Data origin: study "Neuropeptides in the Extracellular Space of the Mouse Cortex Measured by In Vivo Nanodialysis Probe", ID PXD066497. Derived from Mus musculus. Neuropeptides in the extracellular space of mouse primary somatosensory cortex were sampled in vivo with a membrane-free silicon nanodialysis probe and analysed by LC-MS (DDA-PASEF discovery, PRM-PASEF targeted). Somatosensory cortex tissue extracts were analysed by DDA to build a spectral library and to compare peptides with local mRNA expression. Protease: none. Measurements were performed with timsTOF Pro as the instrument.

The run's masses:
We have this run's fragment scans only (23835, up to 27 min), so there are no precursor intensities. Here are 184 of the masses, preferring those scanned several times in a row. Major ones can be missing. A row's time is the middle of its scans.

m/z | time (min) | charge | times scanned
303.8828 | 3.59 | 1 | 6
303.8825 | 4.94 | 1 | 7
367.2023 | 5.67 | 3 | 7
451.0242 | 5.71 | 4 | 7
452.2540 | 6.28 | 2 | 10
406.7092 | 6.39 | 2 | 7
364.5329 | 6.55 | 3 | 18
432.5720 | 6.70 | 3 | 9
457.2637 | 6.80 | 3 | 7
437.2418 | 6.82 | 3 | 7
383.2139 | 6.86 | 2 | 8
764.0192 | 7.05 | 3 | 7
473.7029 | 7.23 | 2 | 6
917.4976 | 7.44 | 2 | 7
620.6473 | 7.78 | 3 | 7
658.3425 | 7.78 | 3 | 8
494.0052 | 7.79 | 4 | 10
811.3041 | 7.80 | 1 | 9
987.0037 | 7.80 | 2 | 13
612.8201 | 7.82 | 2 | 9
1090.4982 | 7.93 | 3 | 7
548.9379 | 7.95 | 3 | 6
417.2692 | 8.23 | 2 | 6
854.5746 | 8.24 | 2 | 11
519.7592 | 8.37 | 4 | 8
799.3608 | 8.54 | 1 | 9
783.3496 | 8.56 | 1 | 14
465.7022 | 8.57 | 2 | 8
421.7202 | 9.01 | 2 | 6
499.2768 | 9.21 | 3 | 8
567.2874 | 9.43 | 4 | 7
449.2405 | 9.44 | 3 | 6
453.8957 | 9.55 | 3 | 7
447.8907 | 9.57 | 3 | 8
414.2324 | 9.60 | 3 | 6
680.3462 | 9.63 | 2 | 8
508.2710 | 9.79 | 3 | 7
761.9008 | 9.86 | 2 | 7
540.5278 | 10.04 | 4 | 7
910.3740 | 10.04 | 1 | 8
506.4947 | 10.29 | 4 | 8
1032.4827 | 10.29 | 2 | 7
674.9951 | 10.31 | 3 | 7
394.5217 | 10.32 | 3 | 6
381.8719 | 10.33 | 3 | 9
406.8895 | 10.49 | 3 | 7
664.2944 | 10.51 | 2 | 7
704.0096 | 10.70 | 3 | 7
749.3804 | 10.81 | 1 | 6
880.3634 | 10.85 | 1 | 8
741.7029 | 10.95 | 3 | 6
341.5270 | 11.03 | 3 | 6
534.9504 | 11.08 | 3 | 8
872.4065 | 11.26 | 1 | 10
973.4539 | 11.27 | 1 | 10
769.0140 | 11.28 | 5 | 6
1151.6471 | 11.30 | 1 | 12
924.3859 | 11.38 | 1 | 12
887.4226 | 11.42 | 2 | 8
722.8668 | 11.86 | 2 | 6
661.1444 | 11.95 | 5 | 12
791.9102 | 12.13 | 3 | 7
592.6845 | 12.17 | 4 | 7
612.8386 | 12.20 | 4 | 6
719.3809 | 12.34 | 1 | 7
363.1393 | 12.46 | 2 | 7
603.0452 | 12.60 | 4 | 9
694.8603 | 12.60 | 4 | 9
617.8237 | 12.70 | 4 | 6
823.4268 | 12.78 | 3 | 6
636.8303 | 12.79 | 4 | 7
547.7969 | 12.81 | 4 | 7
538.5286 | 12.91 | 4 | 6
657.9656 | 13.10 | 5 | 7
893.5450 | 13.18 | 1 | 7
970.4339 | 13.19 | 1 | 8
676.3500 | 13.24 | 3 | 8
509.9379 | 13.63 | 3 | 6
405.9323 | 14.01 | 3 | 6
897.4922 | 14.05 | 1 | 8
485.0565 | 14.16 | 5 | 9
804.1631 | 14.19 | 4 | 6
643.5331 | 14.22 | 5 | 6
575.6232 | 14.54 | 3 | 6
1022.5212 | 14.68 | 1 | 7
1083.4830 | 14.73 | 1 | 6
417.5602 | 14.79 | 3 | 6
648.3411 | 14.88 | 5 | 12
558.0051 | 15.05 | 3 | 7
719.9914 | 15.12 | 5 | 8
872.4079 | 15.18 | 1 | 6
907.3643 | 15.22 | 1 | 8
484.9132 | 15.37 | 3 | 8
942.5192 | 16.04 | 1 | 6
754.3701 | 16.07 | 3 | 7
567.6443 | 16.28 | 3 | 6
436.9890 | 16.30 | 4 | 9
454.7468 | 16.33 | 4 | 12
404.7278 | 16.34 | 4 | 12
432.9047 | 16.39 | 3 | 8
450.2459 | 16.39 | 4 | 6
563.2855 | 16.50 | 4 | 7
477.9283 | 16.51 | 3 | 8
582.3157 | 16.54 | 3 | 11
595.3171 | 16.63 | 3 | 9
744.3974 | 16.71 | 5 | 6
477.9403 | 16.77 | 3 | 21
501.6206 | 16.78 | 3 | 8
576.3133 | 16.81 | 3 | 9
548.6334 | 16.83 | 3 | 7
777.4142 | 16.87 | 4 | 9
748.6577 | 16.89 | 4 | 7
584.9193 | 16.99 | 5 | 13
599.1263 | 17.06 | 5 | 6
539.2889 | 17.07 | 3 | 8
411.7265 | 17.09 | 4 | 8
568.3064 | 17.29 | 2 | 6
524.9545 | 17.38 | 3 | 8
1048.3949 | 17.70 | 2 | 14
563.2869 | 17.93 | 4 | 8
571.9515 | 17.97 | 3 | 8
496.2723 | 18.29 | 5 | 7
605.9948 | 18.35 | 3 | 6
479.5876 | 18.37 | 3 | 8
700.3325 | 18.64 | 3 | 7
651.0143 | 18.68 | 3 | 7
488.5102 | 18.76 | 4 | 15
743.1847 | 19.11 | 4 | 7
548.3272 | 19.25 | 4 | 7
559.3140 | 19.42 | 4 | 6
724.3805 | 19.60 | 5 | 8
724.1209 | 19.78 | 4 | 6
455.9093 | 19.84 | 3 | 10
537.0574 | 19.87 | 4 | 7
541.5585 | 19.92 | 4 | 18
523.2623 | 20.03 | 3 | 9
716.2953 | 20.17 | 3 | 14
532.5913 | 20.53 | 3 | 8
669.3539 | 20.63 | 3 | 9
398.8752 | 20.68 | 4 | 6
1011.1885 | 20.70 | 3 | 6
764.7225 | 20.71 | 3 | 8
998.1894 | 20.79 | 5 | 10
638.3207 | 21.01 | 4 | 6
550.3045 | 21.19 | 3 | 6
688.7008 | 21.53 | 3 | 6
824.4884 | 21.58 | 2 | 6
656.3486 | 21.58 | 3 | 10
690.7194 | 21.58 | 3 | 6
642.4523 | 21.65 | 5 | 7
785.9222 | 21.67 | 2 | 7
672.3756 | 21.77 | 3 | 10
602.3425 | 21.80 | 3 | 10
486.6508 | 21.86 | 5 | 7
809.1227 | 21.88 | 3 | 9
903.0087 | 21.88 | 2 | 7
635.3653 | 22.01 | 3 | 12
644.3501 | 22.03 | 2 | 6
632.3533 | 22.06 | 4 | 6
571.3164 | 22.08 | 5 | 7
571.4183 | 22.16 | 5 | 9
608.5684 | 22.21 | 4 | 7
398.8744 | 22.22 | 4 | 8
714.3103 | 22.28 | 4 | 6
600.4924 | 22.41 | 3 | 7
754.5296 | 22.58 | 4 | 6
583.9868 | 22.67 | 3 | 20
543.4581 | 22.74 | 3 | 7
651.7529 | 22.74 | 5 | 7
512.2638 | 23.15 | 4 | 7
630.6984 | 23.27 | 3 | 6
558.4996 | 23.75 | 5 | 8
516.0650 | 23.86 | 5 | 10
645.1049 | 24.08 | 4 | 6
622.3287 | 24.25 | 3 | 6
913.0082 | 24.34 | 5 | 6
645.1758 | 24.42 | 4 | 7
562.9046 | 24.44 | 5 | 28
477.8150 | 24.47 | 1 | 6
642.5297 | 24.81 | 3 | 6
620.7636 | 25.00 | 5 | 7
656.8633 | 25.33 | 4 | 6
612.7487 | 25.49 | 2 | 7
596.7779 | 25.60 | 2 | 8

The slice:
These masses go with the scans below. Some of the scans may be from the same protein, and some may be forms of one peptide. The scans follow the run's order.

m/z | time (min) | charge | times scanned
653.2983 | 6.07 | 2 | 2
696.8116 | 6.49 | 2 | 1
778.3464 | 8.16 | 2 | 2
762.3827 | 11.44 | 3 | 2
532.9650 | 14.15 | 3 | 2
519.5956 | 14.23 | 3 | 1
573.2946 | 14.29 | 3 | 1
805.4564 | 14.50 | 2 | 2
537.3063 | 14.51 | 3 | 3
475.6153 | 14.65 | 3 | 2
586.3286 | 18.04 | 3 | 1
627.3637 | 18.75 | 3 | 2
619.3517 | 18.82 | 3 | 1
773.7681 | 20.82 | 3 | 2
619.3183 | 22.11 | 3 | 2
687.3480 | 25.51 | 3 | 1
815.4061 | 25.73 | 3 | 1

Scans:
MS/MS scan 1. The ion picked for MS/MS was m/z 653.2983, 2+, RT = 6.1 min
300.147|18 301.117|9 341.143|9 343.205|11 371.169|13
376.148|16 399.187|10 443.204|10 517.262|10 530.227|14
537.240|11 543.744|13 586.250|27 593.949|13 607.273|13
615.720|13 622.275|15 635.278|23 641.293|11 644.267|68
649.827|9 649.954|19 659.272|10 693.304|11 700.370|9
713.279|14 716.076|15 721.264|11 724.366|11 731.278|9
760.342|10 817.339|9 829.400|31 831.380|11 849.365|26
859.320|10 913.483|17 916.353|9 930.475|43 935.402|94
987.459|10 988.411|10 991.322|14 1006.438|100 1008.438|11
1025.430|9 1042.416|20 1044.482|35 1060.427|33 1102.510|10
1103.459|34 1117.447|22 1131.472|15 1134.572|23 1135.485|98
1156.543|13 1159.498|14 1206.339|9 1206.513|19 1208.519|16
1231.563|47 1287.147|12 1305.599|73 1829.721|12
Candidates:
1. VAEASKNETGGGEG, probability 0.99
Peaks accounted for: 376.148: y5 | 935.402: y10 | 1006.438: y11 +A | 1135.485: y12 +E | 1206.513: y13 +A | 700.370: b7 | 829.400: b8 +E | 987.459: b10 +TG | 1044.482: b11 +G | 301.117: y4-H2O | 988.411: y11-H2O | 607.273: b13-NH3^2

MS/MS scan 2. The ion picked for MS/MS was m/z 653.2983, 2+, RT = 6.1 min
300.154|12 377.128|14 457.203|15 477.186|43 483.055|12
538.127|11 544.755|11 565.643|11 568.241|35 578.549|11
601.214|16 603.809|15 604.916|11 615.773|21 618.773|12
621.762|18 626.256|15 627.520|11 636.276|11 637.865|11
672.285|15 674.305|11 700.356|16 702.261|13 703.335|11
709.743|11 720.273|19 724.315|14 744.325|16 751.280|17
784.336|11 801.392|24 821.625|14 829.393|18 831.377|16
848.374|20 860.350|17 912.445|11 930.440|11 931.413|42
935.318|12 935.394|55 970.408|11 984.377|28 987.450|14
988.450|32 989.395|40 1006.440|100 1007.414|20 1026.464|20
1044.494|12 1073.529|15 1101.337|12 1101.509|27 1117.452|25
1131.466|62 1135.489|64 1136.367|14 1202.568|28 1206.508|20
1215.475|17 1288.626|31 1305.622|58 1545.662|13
Same precursor as scan 1 and at about the same time. Recurring here: scan 1's b7, b8, b10, b11, y10, y11, y12 and y13.
Candidates:
1. VAEASKNETGGGEG, probability 0.99
Peaks accounted for: 477.186: y6 | 720.273: y8 +NE | 848.374: y9 +K | 935.394: y10 +S | 1006.440: y11 +A | 1135.489: y12 +E | 568.241: y12^2 | 1206.508: y13 +A | 300.154: b3 +VAE | 700.356: b7 | 829.393: b8 +E | 930.440: b9 +T | 987.450: b10 +G | 1044.494: b11 +G | 1101.509: b12 +G | 615.773: b13^2 +E | 702.261: y8-H2O | 988.450: y11-H2O | 989.395: y11-NH3 | 1117.452: y12-H2O | 912.445: b9-H2O | 1026.464: b11-H2O

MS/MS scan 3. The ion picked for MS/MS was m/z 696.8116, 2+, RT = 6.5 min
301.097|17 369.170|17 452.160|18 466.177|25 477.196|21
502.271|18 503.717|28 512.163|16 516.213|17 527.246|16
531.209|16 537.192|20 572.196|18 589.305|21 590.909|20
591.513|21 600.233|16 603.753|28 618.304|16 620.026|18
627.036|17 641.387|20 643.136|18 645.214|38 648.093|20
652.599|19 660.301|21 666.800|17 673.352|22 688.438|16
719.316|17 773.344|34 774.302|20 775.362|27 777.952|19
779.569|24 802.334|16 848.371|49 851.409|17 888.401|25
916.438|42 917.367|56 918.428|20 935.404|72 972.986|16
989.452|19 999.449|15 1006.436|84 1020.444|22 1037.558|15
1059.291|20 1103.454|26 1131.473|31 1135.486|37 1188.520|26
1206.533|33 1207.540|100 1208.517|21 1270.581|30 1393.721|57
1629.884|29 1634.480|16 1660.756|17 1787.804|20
Compared with scan 1, the neutral mass is about 87.03 Da heavier. The peaks in common include that scan's y10, y11, y12 and y13. Moved by the same mass: scan 1's b8 to 916.438 (b9 here).
Candidates:
1. SVAEASKNETGGGEG, probability 0.99
Peaks accounted for: 477.196: y6 | 848.371: y9 +KNE | 935.404: y10 +S | 1006.436: y11 +A | 503.717: y11^2 | 1135.486: y12 +E | 1206.533: y13 +A | 673.352: b7 | 916.438: b9 +NE | 1188.520: y13-H2O | 369.170: b4-H2O | 527.246: b6-H2O

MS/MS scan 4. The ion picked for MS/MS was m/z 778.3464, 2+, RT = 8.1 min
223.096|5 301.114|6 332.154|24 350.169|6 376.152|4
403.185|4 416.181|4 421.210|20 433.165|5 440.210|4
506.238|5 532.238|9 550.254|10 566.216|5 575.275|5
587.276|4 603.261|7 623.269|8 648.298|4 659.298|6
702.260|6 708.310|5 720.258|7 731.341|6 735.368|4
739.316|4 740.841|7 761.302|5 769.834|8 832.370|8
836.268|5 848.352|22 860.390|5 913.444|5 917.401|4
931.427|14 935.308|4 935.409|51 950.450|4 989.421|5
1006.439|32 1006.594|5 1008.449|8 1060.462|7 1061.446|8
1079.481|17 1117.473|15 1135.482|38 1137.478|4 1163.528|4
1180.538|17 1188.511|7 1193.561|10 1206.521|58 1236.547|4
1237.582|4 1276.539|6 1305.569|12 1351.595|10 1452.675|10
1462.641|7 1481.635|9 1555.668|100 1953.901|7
Relative to scan 3, the neutral mass is about 163.07 Da heavier. Recurring here: that scan's y10, y11, y12 and y13.
Candidates:
1. YSVAEASKNETGGGEG, probability 0.99
Peaks accounted for: 376.152: y5 | 935.409: y10 | 1006.439: y11 +A | 1135.482: y12 +E | 1206.521: y13 +A | 1305.569: y14 +V | 350.169: b3 +YSV | 421.210: b4 +A | 550.254: b5 +E | 708.310: b7 +AS | 950.450: b9 +KN | 1079.481: b10 +E | 1180.538: b11 +T | 1237.582: b12 +G | 1351.595: b14 +GG | 740.841: b15^2 +E | 301.114: y4-H2O | 702.260: y8-H2O | 416.181: y9-NH3^2 | 917.401: y10-H2O | 989.421: y11-NH3 | 1117.473: y12-H2O | 1188.511: y13-H2O | 332.154: b3-H2O | 532.238: b5-H2O | 1163.528: b11-NH3 | 1462.641: b15-H2O | 769.834: precursor-NH3^2

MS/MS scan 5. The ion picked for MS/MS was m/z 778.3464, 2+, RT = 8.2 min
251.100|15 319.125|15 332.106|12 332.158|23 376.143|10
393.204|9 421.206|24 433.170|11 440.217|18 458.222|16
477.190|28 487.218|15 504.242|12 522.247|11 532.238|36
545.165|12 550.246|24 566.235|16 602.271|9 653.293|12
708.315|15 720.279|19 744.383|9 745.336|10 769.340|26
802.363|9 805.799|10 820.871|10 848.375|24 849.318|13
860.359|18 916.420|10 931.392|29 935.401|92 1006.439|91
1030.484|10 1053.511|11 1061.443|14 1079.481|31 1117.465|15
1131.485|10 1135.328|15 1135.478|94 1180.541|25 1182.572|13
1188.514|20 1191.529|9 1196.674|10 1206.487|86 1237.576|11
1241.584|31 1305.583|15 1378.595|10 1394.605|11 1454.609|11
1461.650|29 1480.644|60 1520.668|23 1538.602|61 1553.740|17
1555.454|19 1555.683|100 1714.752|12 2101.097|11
The same precursor as scan 4 and at about the same time. Recurring here: scan 4's b10, b11, b12, y5, y10, y11, y12 and y14.
Candidates:
1. YSVAEASKNETGGGEG, probability 0.99
Peaks accounted for: 319.125: y4 | 376.143: y5 +G | 477.190: y6 +T | 720.279: y8 +NE | 848.375: y9 +K | 935.401: y10 +S | 1006.439: y11 +A | 1135.478: y12 +E | 1305.583: y14 +VA | 653.293: y14^2 | 251.100: b2 +YS | 421.206: b4 +VA | 550.246: b5 +E | 708.315: b7 +AS | 1079.481: b10 +KNE | 1180.541: b11 +T | 1237.576: b12 +G | 1480.644: b15 +GGE | 1117.465: y12-H2O | 1188.514: y13-H2O | 332.158: b3-H2O | 532.238: b5-H2O | 769.340: precursor-H2O^2 | 1555.683: precursor

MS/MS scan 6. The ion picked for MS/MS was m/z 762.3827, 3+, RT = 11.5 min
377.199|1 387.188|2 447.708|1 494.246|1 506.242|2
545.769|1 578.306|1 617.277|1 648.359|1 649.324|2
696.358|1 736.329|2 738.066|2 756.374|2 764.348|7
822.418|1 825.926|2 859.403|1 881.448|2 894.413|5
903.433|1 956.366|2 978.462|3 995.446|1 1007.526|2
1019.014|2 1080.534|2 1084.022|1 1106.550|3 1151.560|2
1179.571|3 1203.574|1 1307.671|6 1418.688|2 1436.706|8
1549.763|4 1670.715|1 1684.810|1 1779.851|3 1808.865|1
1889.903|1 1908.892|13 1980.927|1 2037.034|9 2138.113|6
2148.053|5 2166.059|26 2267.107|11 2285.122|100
Candidates:
1. FSREKMDLTAKELTEEKET, probability 0.99
Peaks accounted for: 377.199: y3 +KET | 506.242: y4 +E | 736.329: y6 +TE | 978.462: y8 +EL | 1106.550: y9 +K | 696.358: y12^2 +LTA | 894.413: b7 | 447.708: b7^2 | 1179.571: b10 +LTA | 1307.671: b11 +K | 1436.706: b12 +E | 825.926: b14^2 +LT | 1779.851: b15 +E | 1908.892: b16 +E | 2037.034: b17 +K | 1019.014: b17^2 | 2166.059: b18 +E | 617.277: y5-H2O | 545.769: b9-H2O^2 | 1418.688: b12-H2O | 881.448: b15-H2O^2 | 2148.053: b18-H2O | 756.374: precursor-H2O^3 | 2285.122: precursor | 387.188: internal-EEK

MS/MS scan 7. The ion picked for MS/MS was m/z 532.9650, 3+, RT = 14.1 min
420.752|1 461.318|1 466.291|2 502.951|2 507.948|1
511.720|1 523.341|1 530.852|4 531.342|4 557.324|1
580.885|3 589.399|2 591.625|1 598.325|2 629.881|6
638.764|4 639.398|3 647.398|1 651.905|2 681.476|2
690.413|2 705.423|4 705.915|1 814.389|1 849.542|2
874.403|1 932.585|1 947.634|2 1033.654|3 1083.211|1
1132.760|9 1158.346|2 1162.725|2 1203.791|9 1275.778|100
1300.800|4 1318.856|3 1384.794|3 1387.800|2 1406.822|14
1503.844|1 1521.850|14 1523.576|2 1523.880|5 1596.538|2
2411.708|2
Candidates:
1. (ac)-AVKRPVRVLVDMDG, probability 0.99
Peaks accounted for: 1384.794: y12 | 849.542: b7 | 531.342: b9^2 +VL | 580.885: b10^2 +V | 1275.778: b11 +D | 1406.822: b12 +M | 1521.850: b13 +D | 466.291: b8-NH3^2 | 629.881: b11-NH3^2 | 1503.844: b13-H2O

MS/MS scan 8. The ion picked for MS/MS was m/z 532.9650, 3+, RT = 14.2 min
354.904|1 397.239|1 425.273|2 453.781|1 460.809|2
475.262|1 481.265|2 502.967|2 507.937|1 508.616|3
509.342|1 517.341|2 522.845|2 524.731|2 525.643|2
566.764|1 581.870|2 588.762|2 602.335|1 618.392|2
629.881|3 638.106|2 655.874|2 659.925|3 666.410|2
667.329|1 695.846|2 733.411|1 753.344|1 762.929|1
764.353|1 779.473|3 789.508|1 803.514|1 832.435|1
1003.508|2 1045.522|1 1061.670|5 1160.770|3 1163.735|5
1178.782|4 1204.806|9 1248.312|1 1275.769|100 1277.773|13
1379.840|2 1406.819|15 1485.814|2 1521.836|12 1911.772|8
The same precursor as scan 7 and at about the same time. Recurring here: that scan's b11, b12 and b13.
Candidates:
1. (ac)-AVKRPVRVLVDMDG, probability 0.90
Peaks accounted for: 1003.508: y9 | 425.273: b7^2 | 1061.670: b9 +VL | 1160.770: b10 +V | 1275.769: b11 +D | 1406.819: b12 +M | 1521.836: b13 +D | 733.411: y13-H2O^2 | 522.845: b9-NH3^2 | 629.881: b11-NH3^2

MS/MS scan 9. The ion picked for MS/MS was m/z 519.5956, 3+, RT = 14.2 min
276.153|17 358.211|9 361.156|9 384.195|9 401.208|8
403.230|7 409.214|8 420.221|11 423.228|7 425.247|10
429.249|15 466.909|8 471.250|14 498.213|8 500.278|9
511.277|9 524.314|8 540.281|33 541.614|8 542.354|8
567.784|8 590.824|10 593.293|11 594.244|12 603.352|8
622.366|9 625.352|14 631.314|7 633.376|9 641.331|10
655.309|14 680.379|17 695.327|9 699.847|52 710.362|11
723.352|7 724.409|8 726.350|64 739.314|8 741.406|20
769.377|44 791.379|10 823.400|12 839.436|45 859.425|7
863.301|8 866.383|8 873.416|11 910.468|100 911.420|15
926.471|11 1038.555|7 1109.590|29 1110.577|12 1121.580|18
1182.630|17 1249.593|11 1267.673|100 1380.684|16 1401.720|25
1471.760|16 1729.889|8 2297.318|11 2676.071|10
Candidates:
1. SAMSAAKAIADHIRD, probability 0.99
Peaks accounted for: 403.230: y3 +IRD | 540.281: y4 +H | 655.309: y5 +D | 726.350: y6 +A | 839.436: y7 +I | 420.221: y7^2 | 910.468: y8 +A | 1038.555: y9 +K | 1109.590: y10 +A | 590.824: y11^2 +A | 1267.673: y12 +S | 423.228: y12^3 | 466.909: y13^3 +M | 511.277: y9-NH3^2 | 1380.684: y13-H2O

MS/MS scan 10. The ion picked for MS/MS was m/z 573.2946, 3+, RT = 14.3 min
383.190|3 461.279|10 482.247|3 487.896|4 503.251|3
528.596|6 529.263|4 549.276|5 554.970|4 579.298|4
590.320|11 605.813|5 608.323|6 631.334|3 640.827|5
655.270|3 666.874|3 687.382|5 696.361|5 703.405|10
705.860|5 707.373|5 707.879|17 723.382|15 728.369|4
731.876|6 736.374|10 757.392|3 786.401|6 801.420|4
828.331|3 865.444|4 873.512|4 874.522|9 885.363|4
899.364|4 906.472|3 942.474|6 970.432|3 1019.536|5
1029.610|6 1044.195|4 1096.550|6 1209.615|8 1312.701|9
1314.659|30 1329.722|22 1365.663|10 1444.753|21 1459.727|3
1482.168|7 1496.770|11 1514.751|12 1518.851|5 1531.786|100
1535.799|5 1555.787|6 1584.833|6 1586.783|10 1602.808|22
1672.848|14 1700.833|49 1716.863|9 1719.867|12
Candidates:
1. WSDNWRGIIESKRA, probability 0.99
Peaks accounted for: 461.279: y4 | 590.320: y5 +E | 703.405: y6 +I | 873.512: y8 +GI | 1029.610: y9 +R | 1329.722: y11 +NW | 1444.753: y12 +D | 1531.786: y13 +S | 1312.701: y11-NH3 | 1514.751: y13-NH3 | 757.392: y13-H2O^2 | 828.331: b6-NH3 | 885.363: b7-NH3

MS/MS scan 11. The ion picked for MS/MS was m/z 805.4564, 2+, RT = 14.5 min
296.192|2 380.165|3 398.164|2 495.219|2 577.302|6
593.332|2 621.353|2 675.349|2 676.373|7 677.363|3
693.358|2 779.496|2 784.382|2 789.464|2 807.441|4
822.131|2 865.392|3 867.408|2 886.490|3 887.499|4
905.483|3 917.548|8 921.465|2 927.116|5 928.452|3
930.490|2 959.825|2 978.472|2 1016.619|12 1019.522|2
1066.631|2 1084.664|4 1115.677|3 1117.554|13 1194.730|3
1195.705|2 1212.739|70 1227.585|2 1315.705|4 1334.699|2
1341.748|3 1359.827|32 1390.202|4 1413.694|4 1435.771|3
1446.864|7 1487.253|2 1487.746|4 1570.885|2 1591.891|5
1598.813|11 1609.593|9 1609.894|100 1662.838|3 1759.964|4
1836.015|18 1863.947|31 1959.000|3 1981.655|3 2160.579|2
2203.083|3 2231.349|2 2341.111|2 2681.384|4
Candidates:
1. YSFPVVIKNKTWK, probability 0.99
Peaks accounted for: 676.373: y5 | 917.548: y7 +IK | 1016.619: y8 +V | 1115.677: y9 +V | 1212.739: y10 +P | 1359.827: y11 +F | 1446.864: y12 +S | 398.164: b3 +YSF | 495.219: b4 +P | 693.358: b6 +VV | 1194.730: y10-H2O | 1195.705: y10-NH3 | 380.165: b3-H2O | 675.349: b6-H2O | 1609.894: precursor

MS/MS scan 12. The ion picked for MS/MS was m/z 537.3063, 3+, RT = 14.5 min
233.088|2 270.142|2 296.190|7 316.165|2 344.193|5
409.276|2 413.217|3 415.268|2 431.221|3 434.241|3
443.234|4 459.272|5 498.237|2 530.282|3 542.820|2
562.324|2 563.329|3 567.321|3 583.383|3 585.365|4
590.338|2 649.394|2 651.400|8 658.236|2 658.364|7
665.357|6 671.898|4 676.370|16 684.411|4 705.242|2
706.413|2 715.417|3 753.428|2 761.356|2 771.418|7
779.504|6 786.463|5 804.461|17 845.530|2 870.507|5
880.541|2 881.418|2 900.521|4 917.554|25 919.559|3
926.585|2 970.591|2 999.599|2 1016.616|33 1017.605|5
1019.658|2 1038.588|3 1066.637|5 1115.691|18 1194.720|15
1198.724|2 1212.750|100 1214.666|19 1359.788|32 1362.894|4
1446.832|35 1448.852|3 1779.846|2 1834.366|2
The same neutral mass as scan 11, in a different charge state and at about the same time. Recurring here: that scan's y5, y7, y8, y9 and y10.
Candidates:
1. YSFPVVIKNKTWK, probability 0.99
Peaks accounted for: 434.241: y3 +TWK | 562.324: y4 +K | 676.370: y5 +N | 804.461: y6 +K | 917.554: y7 +I | 459.272: y7^2 | 1016.616: y8 +V | 1115.691: y9 +V | 1212.750: y10 +P | 1359.788: y11 +F | 1446.832: y12 +S | 316.165: y2-NH3 | 658.364: y5-H2O | 786.463: y6-H2O | 900.521: y7-NH3 | 999.599: y8-NH3 | 1194.720: y10-H2O | 671.898: y11-NH3^2 | 715.417: y12-NH3^2 | 233.088: b2-H2O | 344.193: internal-FPV | 409.276: internal-PVVI

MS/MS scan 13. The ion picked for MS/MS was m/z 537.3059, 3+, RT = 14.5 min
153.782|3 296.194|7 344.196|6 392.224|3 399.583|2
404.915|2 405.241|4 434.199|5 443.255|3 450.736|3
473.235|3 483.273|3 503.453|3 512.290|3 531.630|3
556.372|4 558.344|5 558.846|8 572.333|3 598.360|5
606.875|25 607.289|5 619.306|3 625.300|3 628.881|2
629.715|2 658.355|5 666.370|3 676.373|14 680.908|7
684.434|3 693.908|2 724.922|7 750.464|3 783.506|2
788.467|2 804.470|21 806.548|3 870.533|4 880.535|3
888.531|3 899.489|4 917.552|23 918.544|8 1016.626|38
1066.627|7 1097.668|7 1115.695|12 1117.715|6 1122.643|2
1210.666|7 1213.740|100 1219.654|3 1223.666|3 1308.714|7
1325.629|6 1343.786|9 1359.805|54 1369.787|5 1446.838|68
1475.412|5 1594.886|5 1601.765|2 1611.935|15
The same precursor as scan 12 and at about the same time. Shared peaks include scan 12's y5, y6, y7, y8, y9, y11 and y12.
Candidates:
1. YSFPVVIKNKTWK, probability 0.99
Peaks accounted for: 676.373: y5 | 804.470: y6 +K | 917.552: y7 +I | 1016.626: y8 +V | 1115.695: y9 +V | 558.344: y9^2 | 606.875: y10^2 +P | 404.915: y10^3 | 1359.805: y11 +F | 1446.838: y12 +S | 658.355: y5-H2O | 1097.668: y9-H2O | 598.360: y10-NH3^2 | 531.630: precursor-NH3^3 | 296.194: internal-PVV | 344.196: internal-FPV

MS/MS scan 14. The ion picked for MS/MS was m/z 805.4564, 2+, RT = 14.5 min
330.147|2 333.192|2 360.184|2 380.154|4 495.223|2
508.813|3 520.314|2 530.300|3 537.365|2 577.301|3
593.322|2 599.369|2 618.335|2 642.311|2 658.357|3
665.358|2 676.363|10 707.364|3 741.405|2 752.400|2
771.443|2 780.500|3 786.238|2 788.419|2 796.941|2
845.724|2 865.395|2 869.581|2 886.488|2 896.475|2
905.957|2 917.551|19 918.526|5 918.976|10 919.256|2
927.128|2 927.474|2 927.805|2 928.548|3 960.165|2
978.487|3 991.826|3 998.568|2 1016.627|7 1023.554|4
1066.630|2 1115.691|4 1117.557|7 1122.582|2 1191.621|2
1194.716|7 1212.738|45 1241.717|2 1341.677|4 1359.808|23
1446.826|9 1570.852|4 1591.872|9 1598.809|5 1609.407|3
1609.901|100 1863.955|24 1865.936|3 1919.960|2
The same precursor as scan 11 and at about the same time. The peaks in common include that scan's b4, y7, y8, y9, y10 and y11.
Candidates:
1. YSFPVVIKNKTWK, probability 0.99
Peaks accounted for: 333.192: y2 +WK | 917.551: y7 | 1016.627: y8 +V | 508.813: y8^2 | 1115.691: y9 +V | 1212.738: y10 +P | 1359.808: y11 +F | 1446.826: y12 +S | 495.223: b4 | 658.357: y5-H2O | 1194.716: y10-H2O | 380.154: b3-H2O | 788.419: b7-H2O | 796.941: precursor-NH3^2 | 1609.901: precursor

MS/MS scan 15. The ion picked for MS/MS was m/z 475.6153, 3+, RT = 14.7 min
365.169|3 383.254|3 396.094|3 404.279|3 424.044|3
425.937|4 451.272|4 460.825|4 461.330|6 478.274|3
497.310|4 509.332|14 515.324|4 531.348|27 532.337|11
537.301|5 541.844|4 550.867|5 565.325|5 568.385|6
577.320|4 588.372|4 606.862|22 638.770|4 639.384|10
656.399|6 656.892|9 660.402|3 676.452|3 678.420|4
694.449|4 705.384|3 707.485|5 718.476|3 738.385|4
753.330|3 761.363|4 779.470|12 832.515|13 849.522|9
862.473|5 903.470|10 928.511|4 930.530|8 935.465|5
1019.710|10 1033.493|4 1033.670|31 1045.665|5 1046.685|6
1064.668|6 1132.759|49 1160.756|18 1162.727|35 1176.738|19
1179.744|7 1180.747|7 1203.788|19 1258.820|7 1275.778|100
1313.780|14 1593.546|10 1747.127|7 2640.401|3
Candidates:
1. (ac)-AVKRPVRVLVDM, probability 0.99
Peaks accounted for: 928.511: y8 | 606.862: y10^2 +KR | 656.399: y11^2 +V | 497.310: b4 | 849.522: b7 +PVR | 531.348: b9^2 +VL | 1160.756: b10 +V | 1275.778: b11 +D | 832.515: b7-NH3 | 1132.759: a10

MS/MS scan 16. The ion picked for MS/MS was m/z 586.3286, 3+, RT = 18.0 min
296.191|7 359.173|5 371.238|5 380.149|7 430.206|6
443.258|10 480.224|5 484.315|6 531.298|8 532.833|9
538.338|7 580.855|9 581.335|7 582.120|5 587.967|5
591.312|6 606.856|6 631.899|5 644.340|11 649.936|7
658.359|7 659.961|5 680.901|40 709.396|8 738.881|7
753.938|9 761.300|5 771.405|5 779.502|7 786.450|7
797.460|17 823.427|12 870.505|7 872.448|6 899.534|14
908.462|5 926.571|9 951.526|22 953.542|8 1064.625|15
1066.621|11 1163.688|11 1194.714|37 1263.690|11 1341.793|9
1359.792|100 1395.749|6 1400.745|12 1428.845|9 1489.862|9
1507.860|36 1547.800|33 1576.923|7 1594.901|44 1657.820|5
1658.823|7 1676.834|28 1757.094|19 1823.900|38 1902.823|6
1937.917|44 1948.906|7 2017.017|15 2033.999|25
Relative to scan 11, this peptide measures about 147.07 Da heavier. Shifted by that mass: scan 11's y5 to 823.427 (y6 here), y7 to 1064.625 (y8 here), y8 to 1163.688 (y9 here), y10 to 1359.792 (y11 here).
Candidates:
1. YSFPVVIKNKTWKF, probability 0.99
Peaks accounted for: 709.396: y5 | 823.427: y6 +N | 951.526: y7 +K | 1064.625: y8 +I | 1163.688: y9 +V | 1359.792: y11 +PV | 753.938: y12^2 +F | 797.460: y13^2 +S | 1341.793: y11-H2O | 1489.862: y12-NH3 | 371.238: internal-KNK | 443.258: internal-FPVV

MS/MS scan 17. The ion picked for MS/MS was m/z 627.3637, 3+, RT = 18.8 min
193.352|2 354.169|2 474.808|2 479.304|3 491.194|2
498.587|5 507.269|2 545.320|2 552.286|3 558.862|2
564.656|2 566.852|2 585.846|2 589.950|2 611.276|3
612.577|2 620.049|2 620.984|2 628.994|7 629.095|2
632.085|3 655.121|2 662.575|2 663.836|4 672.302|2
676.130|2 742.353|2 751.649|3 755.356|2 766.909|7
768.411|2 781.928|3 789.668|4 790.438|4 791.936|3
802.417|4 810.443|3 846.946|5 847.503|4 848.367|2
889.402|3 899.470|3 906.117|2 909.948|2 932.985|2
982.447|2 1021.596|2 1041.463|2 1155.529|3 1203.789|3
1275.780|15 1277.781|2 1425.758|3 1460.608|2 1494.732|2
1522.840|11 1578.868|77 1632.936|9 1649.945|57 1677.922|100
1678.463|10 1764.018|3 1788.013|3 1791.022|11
Candidates:
1. (ac)-AVKRPVRVLVDMDGVLA, probability 0.40
Peaks accounted for: 474.808: b8^2 | 1275.780: b11 +LVD | 1578.868: b14 +MDG | 1677.922: b15 +V | 1791.022: b16 +L | 1522.840: y14-NH3 | 1649.945: y15-H2O | 479.304: b4-H2O

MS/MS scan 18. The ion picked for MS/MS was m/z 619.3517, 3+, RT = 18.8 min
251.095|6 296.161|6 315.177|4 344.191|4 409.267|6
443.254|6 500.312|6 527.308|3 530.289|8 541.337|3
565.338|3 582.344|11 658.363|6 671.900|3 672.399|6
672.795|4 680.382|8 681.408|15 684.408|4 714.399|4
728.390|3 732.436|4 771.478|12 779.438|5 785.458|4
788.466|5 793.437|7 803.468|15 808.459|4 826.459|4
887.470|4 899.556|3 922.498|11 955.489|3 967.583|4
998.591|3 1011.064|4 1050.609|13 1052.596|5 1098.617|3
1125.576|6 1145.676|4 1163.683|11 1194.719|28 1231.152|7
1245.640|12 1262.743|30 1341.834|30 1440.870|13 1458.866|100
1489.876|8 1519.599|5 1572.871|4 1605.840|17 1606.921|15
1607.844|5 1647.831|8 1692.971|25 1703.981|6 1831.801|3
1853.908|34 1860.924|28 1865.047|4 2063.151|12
Relative to scan 16, this peptide measures about 99.07 Da heavier. Moved by the same mass: that scan's y5 to 808.459 (y6 here), y6 to 922.498 (y7 here), y7 to 1050.609 (y8 here), y8 to 1163.683 (y9 here), y9 to 1262.743 (y10 here).
Candidates:
1. YSFPVVIKNKTWKFV, probability 0.99
Peaks accounted for: 680.382: y5 | 808.459: y6 +K | 922.498: y7 +N | 1050.609: y8 +K | 1163.683: y9 +I | 582.344: y9^2 | 1262.743: y10 +V | 681.408: y11^2 +V | 1458.866: y12 +P | 803.468: y13^2 +F | 1692.971: y14 +S | 251.095: b2 +YS | 1145.676: y9-H2O | 672.399: y11-H2O^2 | 1440.870: y12-H2O | 315.177: internal-WK | 344.191: internal-FPV

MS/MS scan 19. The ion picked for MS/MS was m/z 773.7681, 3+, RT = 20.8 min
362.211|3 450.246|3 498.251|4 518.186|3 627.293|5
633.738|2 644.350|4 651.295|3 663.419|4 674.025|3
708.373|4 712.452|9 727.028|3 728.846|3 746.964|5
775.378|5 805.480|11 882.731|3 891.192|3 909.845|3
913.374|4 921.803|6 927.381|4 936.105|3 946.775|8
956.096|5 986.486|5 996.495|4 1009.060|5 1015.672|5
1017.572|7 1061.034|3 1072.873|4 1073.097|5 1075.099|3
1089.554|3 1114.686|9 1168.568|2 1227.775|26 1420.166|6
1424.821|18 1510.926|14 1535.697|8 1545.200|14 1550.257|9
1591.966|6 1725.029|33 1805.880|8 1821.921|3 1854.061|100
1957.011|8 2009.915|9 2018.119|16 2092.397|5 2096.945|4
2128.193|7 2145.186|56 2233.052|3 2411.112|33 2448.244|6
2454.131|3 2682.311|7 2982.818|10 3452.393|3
Candidates:
1. VLLKEYRVILPVSVDEYQVG, probability 0.90
Peaks accounted for: 1114.686: b9 | 1227.775: b10 +L | 712.452: b12^2 +PV | 1510.926: b13 +S | 1725.029: b15 +VD | 1854.061: b16 +E | 1009.060: b17^2 +Y | 2145.186: b18 +Q | 1073.097: b18^2 | 746.964: b13-H2O^2 | 498.251: internal-PVSVD | 627.293: internal-PVSVDE

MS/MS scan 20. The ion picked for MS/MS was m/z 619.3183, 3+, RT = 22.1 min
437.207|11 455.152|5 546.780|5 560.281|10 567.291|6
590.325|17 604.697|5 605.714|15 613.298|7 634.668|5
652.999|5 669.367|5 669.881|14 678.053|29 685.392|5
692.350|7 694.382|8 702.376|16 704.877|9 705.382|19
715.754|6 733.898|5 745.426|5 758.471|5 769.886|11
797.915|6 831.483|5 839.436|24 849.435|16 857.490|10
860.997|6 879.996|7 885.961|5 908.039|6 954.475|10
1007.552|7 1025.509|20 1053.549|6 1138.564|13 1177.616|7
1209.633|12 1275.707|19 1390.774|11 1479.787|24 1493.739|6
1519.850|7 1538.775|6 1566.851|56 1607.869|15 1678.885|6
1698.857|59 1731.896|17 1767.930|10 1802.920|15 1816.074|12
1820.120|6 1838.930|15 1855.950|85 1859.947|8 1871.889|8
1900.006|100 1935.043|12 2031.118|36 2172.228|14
Relative to scan 9, this peptide measures about 299.17 Da heavier. Shifted by that mass: scan 9's y4 to 839.436 (y6 here), y5 to 954.475 (y7 here), y6 to 1025.509 (y8 here), y8 to 1209.633 (y10 here), y12 to 1566.851 (y14 here).
Candidates:
1. SAMSAAKAIADHIRDIW, probability 0.99
Peaks accounted for: 702.376: y5 | 839.436: y6 +H | 954.475: y7 +D | 1025.509: y8 +A | 1209.633: y10 +AI | 669.367: y11^2 +K | 704.877: y12^2 +A | 1479.787: y13 +A | 1566.851: y14 +S | 849.435: y15^2 +M | 1538.775: b15 | 769.886: b15^2 | 1390.774: y12-H2O

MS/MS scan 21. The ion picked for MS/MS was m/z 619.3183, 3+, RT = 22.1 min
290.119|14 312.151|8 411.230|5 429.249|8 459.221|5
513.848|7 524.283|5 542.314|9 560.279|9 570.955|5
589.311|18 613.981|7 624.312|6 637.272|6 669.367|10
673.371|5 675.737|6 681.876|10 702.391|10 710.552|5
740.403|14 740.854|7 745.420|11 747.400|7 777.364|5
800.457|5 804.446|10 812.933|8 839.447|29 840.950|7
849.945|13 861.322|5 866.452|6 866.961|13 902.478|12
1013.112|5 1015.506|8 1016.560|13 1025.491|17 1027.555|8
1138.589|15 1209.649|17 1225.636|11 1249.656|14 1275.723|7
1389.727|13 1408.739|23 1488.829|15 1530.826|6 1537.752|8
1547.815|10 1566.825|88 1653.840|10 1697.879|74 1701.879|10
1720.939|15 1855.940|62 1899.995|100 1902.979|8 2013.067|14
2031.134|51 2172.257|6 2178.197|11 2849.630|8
Same precursor as scan 20 and at about the same time. Recurring here: scan 20's y5, y6, y10, y11^2 and y14.
Candidates:
1. SAMSAAKAIADHIRDIW, probability 0.99
Peaks accounted for: 589.311: y4 | 702.391: y5 +I | 839.447: y6 +H | 1138.589: y9 +IAD | 1209.649: y10 +A | 669.367: y11^2 +K | 740.403: y13^2 +AA | 1566.825: y14 +S | 1697.879: y15 +M | 290.119: b3 +SAM | 902.478: b10 | 411.230: y6-H2O^2 | 1249.656: b13-H2O | 1855.940: precursor

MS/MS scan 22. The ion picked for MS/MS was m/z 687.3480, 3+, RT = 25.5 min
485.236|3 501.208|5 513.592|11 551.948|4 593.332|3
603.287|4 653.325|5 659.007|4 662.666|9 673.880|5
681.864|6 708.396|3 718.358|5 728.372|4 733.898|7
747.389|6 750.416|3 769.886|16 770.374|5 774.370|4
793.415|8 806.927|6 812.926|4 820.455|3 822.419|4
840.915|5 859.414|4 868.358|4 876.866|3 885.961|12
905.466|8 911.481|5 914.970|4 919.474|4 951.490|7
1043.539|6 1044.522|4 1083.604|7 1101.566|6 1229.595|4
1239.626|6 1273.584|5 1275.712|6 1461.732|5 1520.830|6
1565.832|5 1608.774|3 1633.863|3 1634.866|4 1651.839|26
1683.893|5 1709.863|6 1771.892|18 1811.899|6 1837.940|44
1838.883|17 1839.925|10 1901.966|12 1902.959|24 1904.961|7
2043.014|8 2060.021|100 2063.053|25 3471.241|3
Relative to scan 20, this peptide measures about 204.09 Da heavier. Shared peaks include that scan's b15^2. Moved by the same mass, divided by the ion's charge: that scan's y6 to 1043.539 (y8 here), y8 to 1229.595 (y10 here), y12^2 to 806.927 (y14^2 here), y13 to 1683.893 (y15 here), y15^2 to 951.490 (y17^2 here).
Candidates:
1. SAMSAAKAIADHIRDIWFG, probability 0.99
Peaks accounted for: 793.415: y6 | 1043.539: y8 +HI | 1229.595: y10 +AD | 806.927: y14^2 | 1683.893: y15 +A | 885.961: y16^2 +S | 1901.966: y17 +M | 951.490: y17^2 | 718.358: b8 | 769.886: b15^2 | 1651.839: b16 +I | 1837.940: b17 +W | 919.474: b17^2 | 501.208: b6-H2O | 1633.863: b16-H2O | 2060.021: precursor | 1634.866: b16-H2O M+1 | 1902.959: y17 M+1

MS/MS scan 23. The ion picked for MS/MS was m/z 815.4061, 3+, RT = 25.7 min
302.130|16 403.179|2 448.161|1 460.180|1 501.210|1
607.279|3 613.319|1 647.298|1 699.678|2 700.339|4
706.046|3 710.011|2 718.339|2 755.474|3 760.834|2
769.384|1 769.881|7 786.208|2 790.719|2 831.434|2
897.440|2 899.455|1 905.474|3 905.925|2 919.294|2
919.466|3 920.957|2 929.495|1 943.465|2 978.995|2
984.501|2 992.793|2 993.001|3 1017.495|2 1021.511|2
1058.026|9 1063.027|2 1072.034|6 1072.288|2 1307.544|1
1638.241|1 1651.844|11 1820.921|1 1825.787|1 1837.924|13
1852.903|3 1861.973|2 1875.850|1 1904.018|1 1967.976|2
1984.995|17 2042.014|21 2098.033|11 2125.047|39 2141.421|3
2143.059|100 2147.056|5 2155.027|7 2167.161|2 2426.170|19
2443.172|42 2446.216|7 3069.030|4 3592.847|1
Against scan 22, this peptide measures about 384.17 Da heavier. Recurring here: scan 22's b15^2, b16, b17 and b17^2.
Candidates:
1. SAMSAAKAIADHIRDIWFGTPEG, probability 0.90
Peaks accounted for: 302.130: y3 +PEG | 403.179: y4 +T | 831.434: b9 | 1017.495: b11 +AD | 769.881: b15^2 | 1651.844: b16 +I | 1837.924: b17 +W | 919.466: b17^2 | 1984.995: b18 +F | 993.001: b18^2 | 2042.014: b19 +G | 1021.511: b19^2 | 2143.059: b20 +T | 1072.034: b20^2 | 501.210: b6-H2O | 700.339: b8-H2O | 1967.976: b18-NH3 | 2125.047: b20-H2O | 1063.027: b20-H2O^2

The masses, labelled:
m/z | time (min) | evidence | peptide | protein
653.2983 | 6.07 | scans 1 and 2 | VAEASKNETGGGEG | Pitpna (or a close relative)
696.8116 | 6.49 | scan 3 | SVAEASKNETGGGEG | Pitpna (or a close relative)
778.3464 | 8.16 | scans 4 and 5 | YSVAEASKNETGGGEG | Pitpna (or a close relative)
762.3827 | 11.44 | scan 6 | FSREKMDLTAKELTEEKET | Mdh1
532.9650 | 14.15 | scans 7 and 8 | (ac)-AVKRPVRVLVDMDG | Nt5c
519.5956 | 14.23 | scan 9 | SAMSAAKAIADHIRD | Mdh1
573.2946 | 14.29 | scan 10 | WSDNWRGIIESKRA | Nt5c
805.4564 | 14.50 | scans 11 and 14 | YSFPVVIKNKTWK | Mdh1
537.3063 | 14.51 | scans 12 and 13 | YSFPVVIKNKTWK | Mdh1
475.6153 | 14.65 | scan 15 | (ac)-AVKRPVRVLVDM | Nt5c
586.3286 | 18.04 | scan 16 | YSFPVVIKNKTWKF | Mdh1
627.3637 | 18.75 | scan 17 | (ac)-AVKRPVRVLVDMDGVLA (only a guess) | Nt5c, if the peptide is right
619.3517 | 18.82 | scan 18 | YSFPVVIKNKTWKFV | Mdh1
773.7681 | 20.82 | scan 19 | VLLKEYRVILPVSVDEYQVG | Pitpna
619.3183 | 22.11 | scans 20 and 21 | SAMSAAKAIADHIRDIW | Mdh1
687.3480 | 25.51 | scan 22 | SAMSAAKAIADHIRDIWFG | Mdh1
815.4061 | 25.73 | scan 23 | SAMSAAKAIADHIRDIWFGTPEG | Mdh1

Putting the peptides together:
- Scans 1, 2, 3, 4, 5 and 19: 4 peptides of Phosphatidylinositol transfer protein alpha isoform (Pitpna, P53810). These scans cover residues 2-21 and 24-39 of its 271 residues. 3 of the peptides could also come from a close relative.
- Scans 6, 9, 11, 12, 13, 14, 16, 18, 20, 21, 22 and 23: 8 peptides of Malate dehydrogenase, cytoplasmic (Mdh1, P14152). These scans cover residues 242-264, 286-300 and 308-326 of its 334 residues.
- Scans 7, 8, 10 and 15: 3 peptides of 5'(3')-deoxyribonucleotidase, cytosolic type (Nt5c, Q9JM14). These scans cover residues 2-15 and 185-198 of its 200 residues. Scan 17 may belong here too.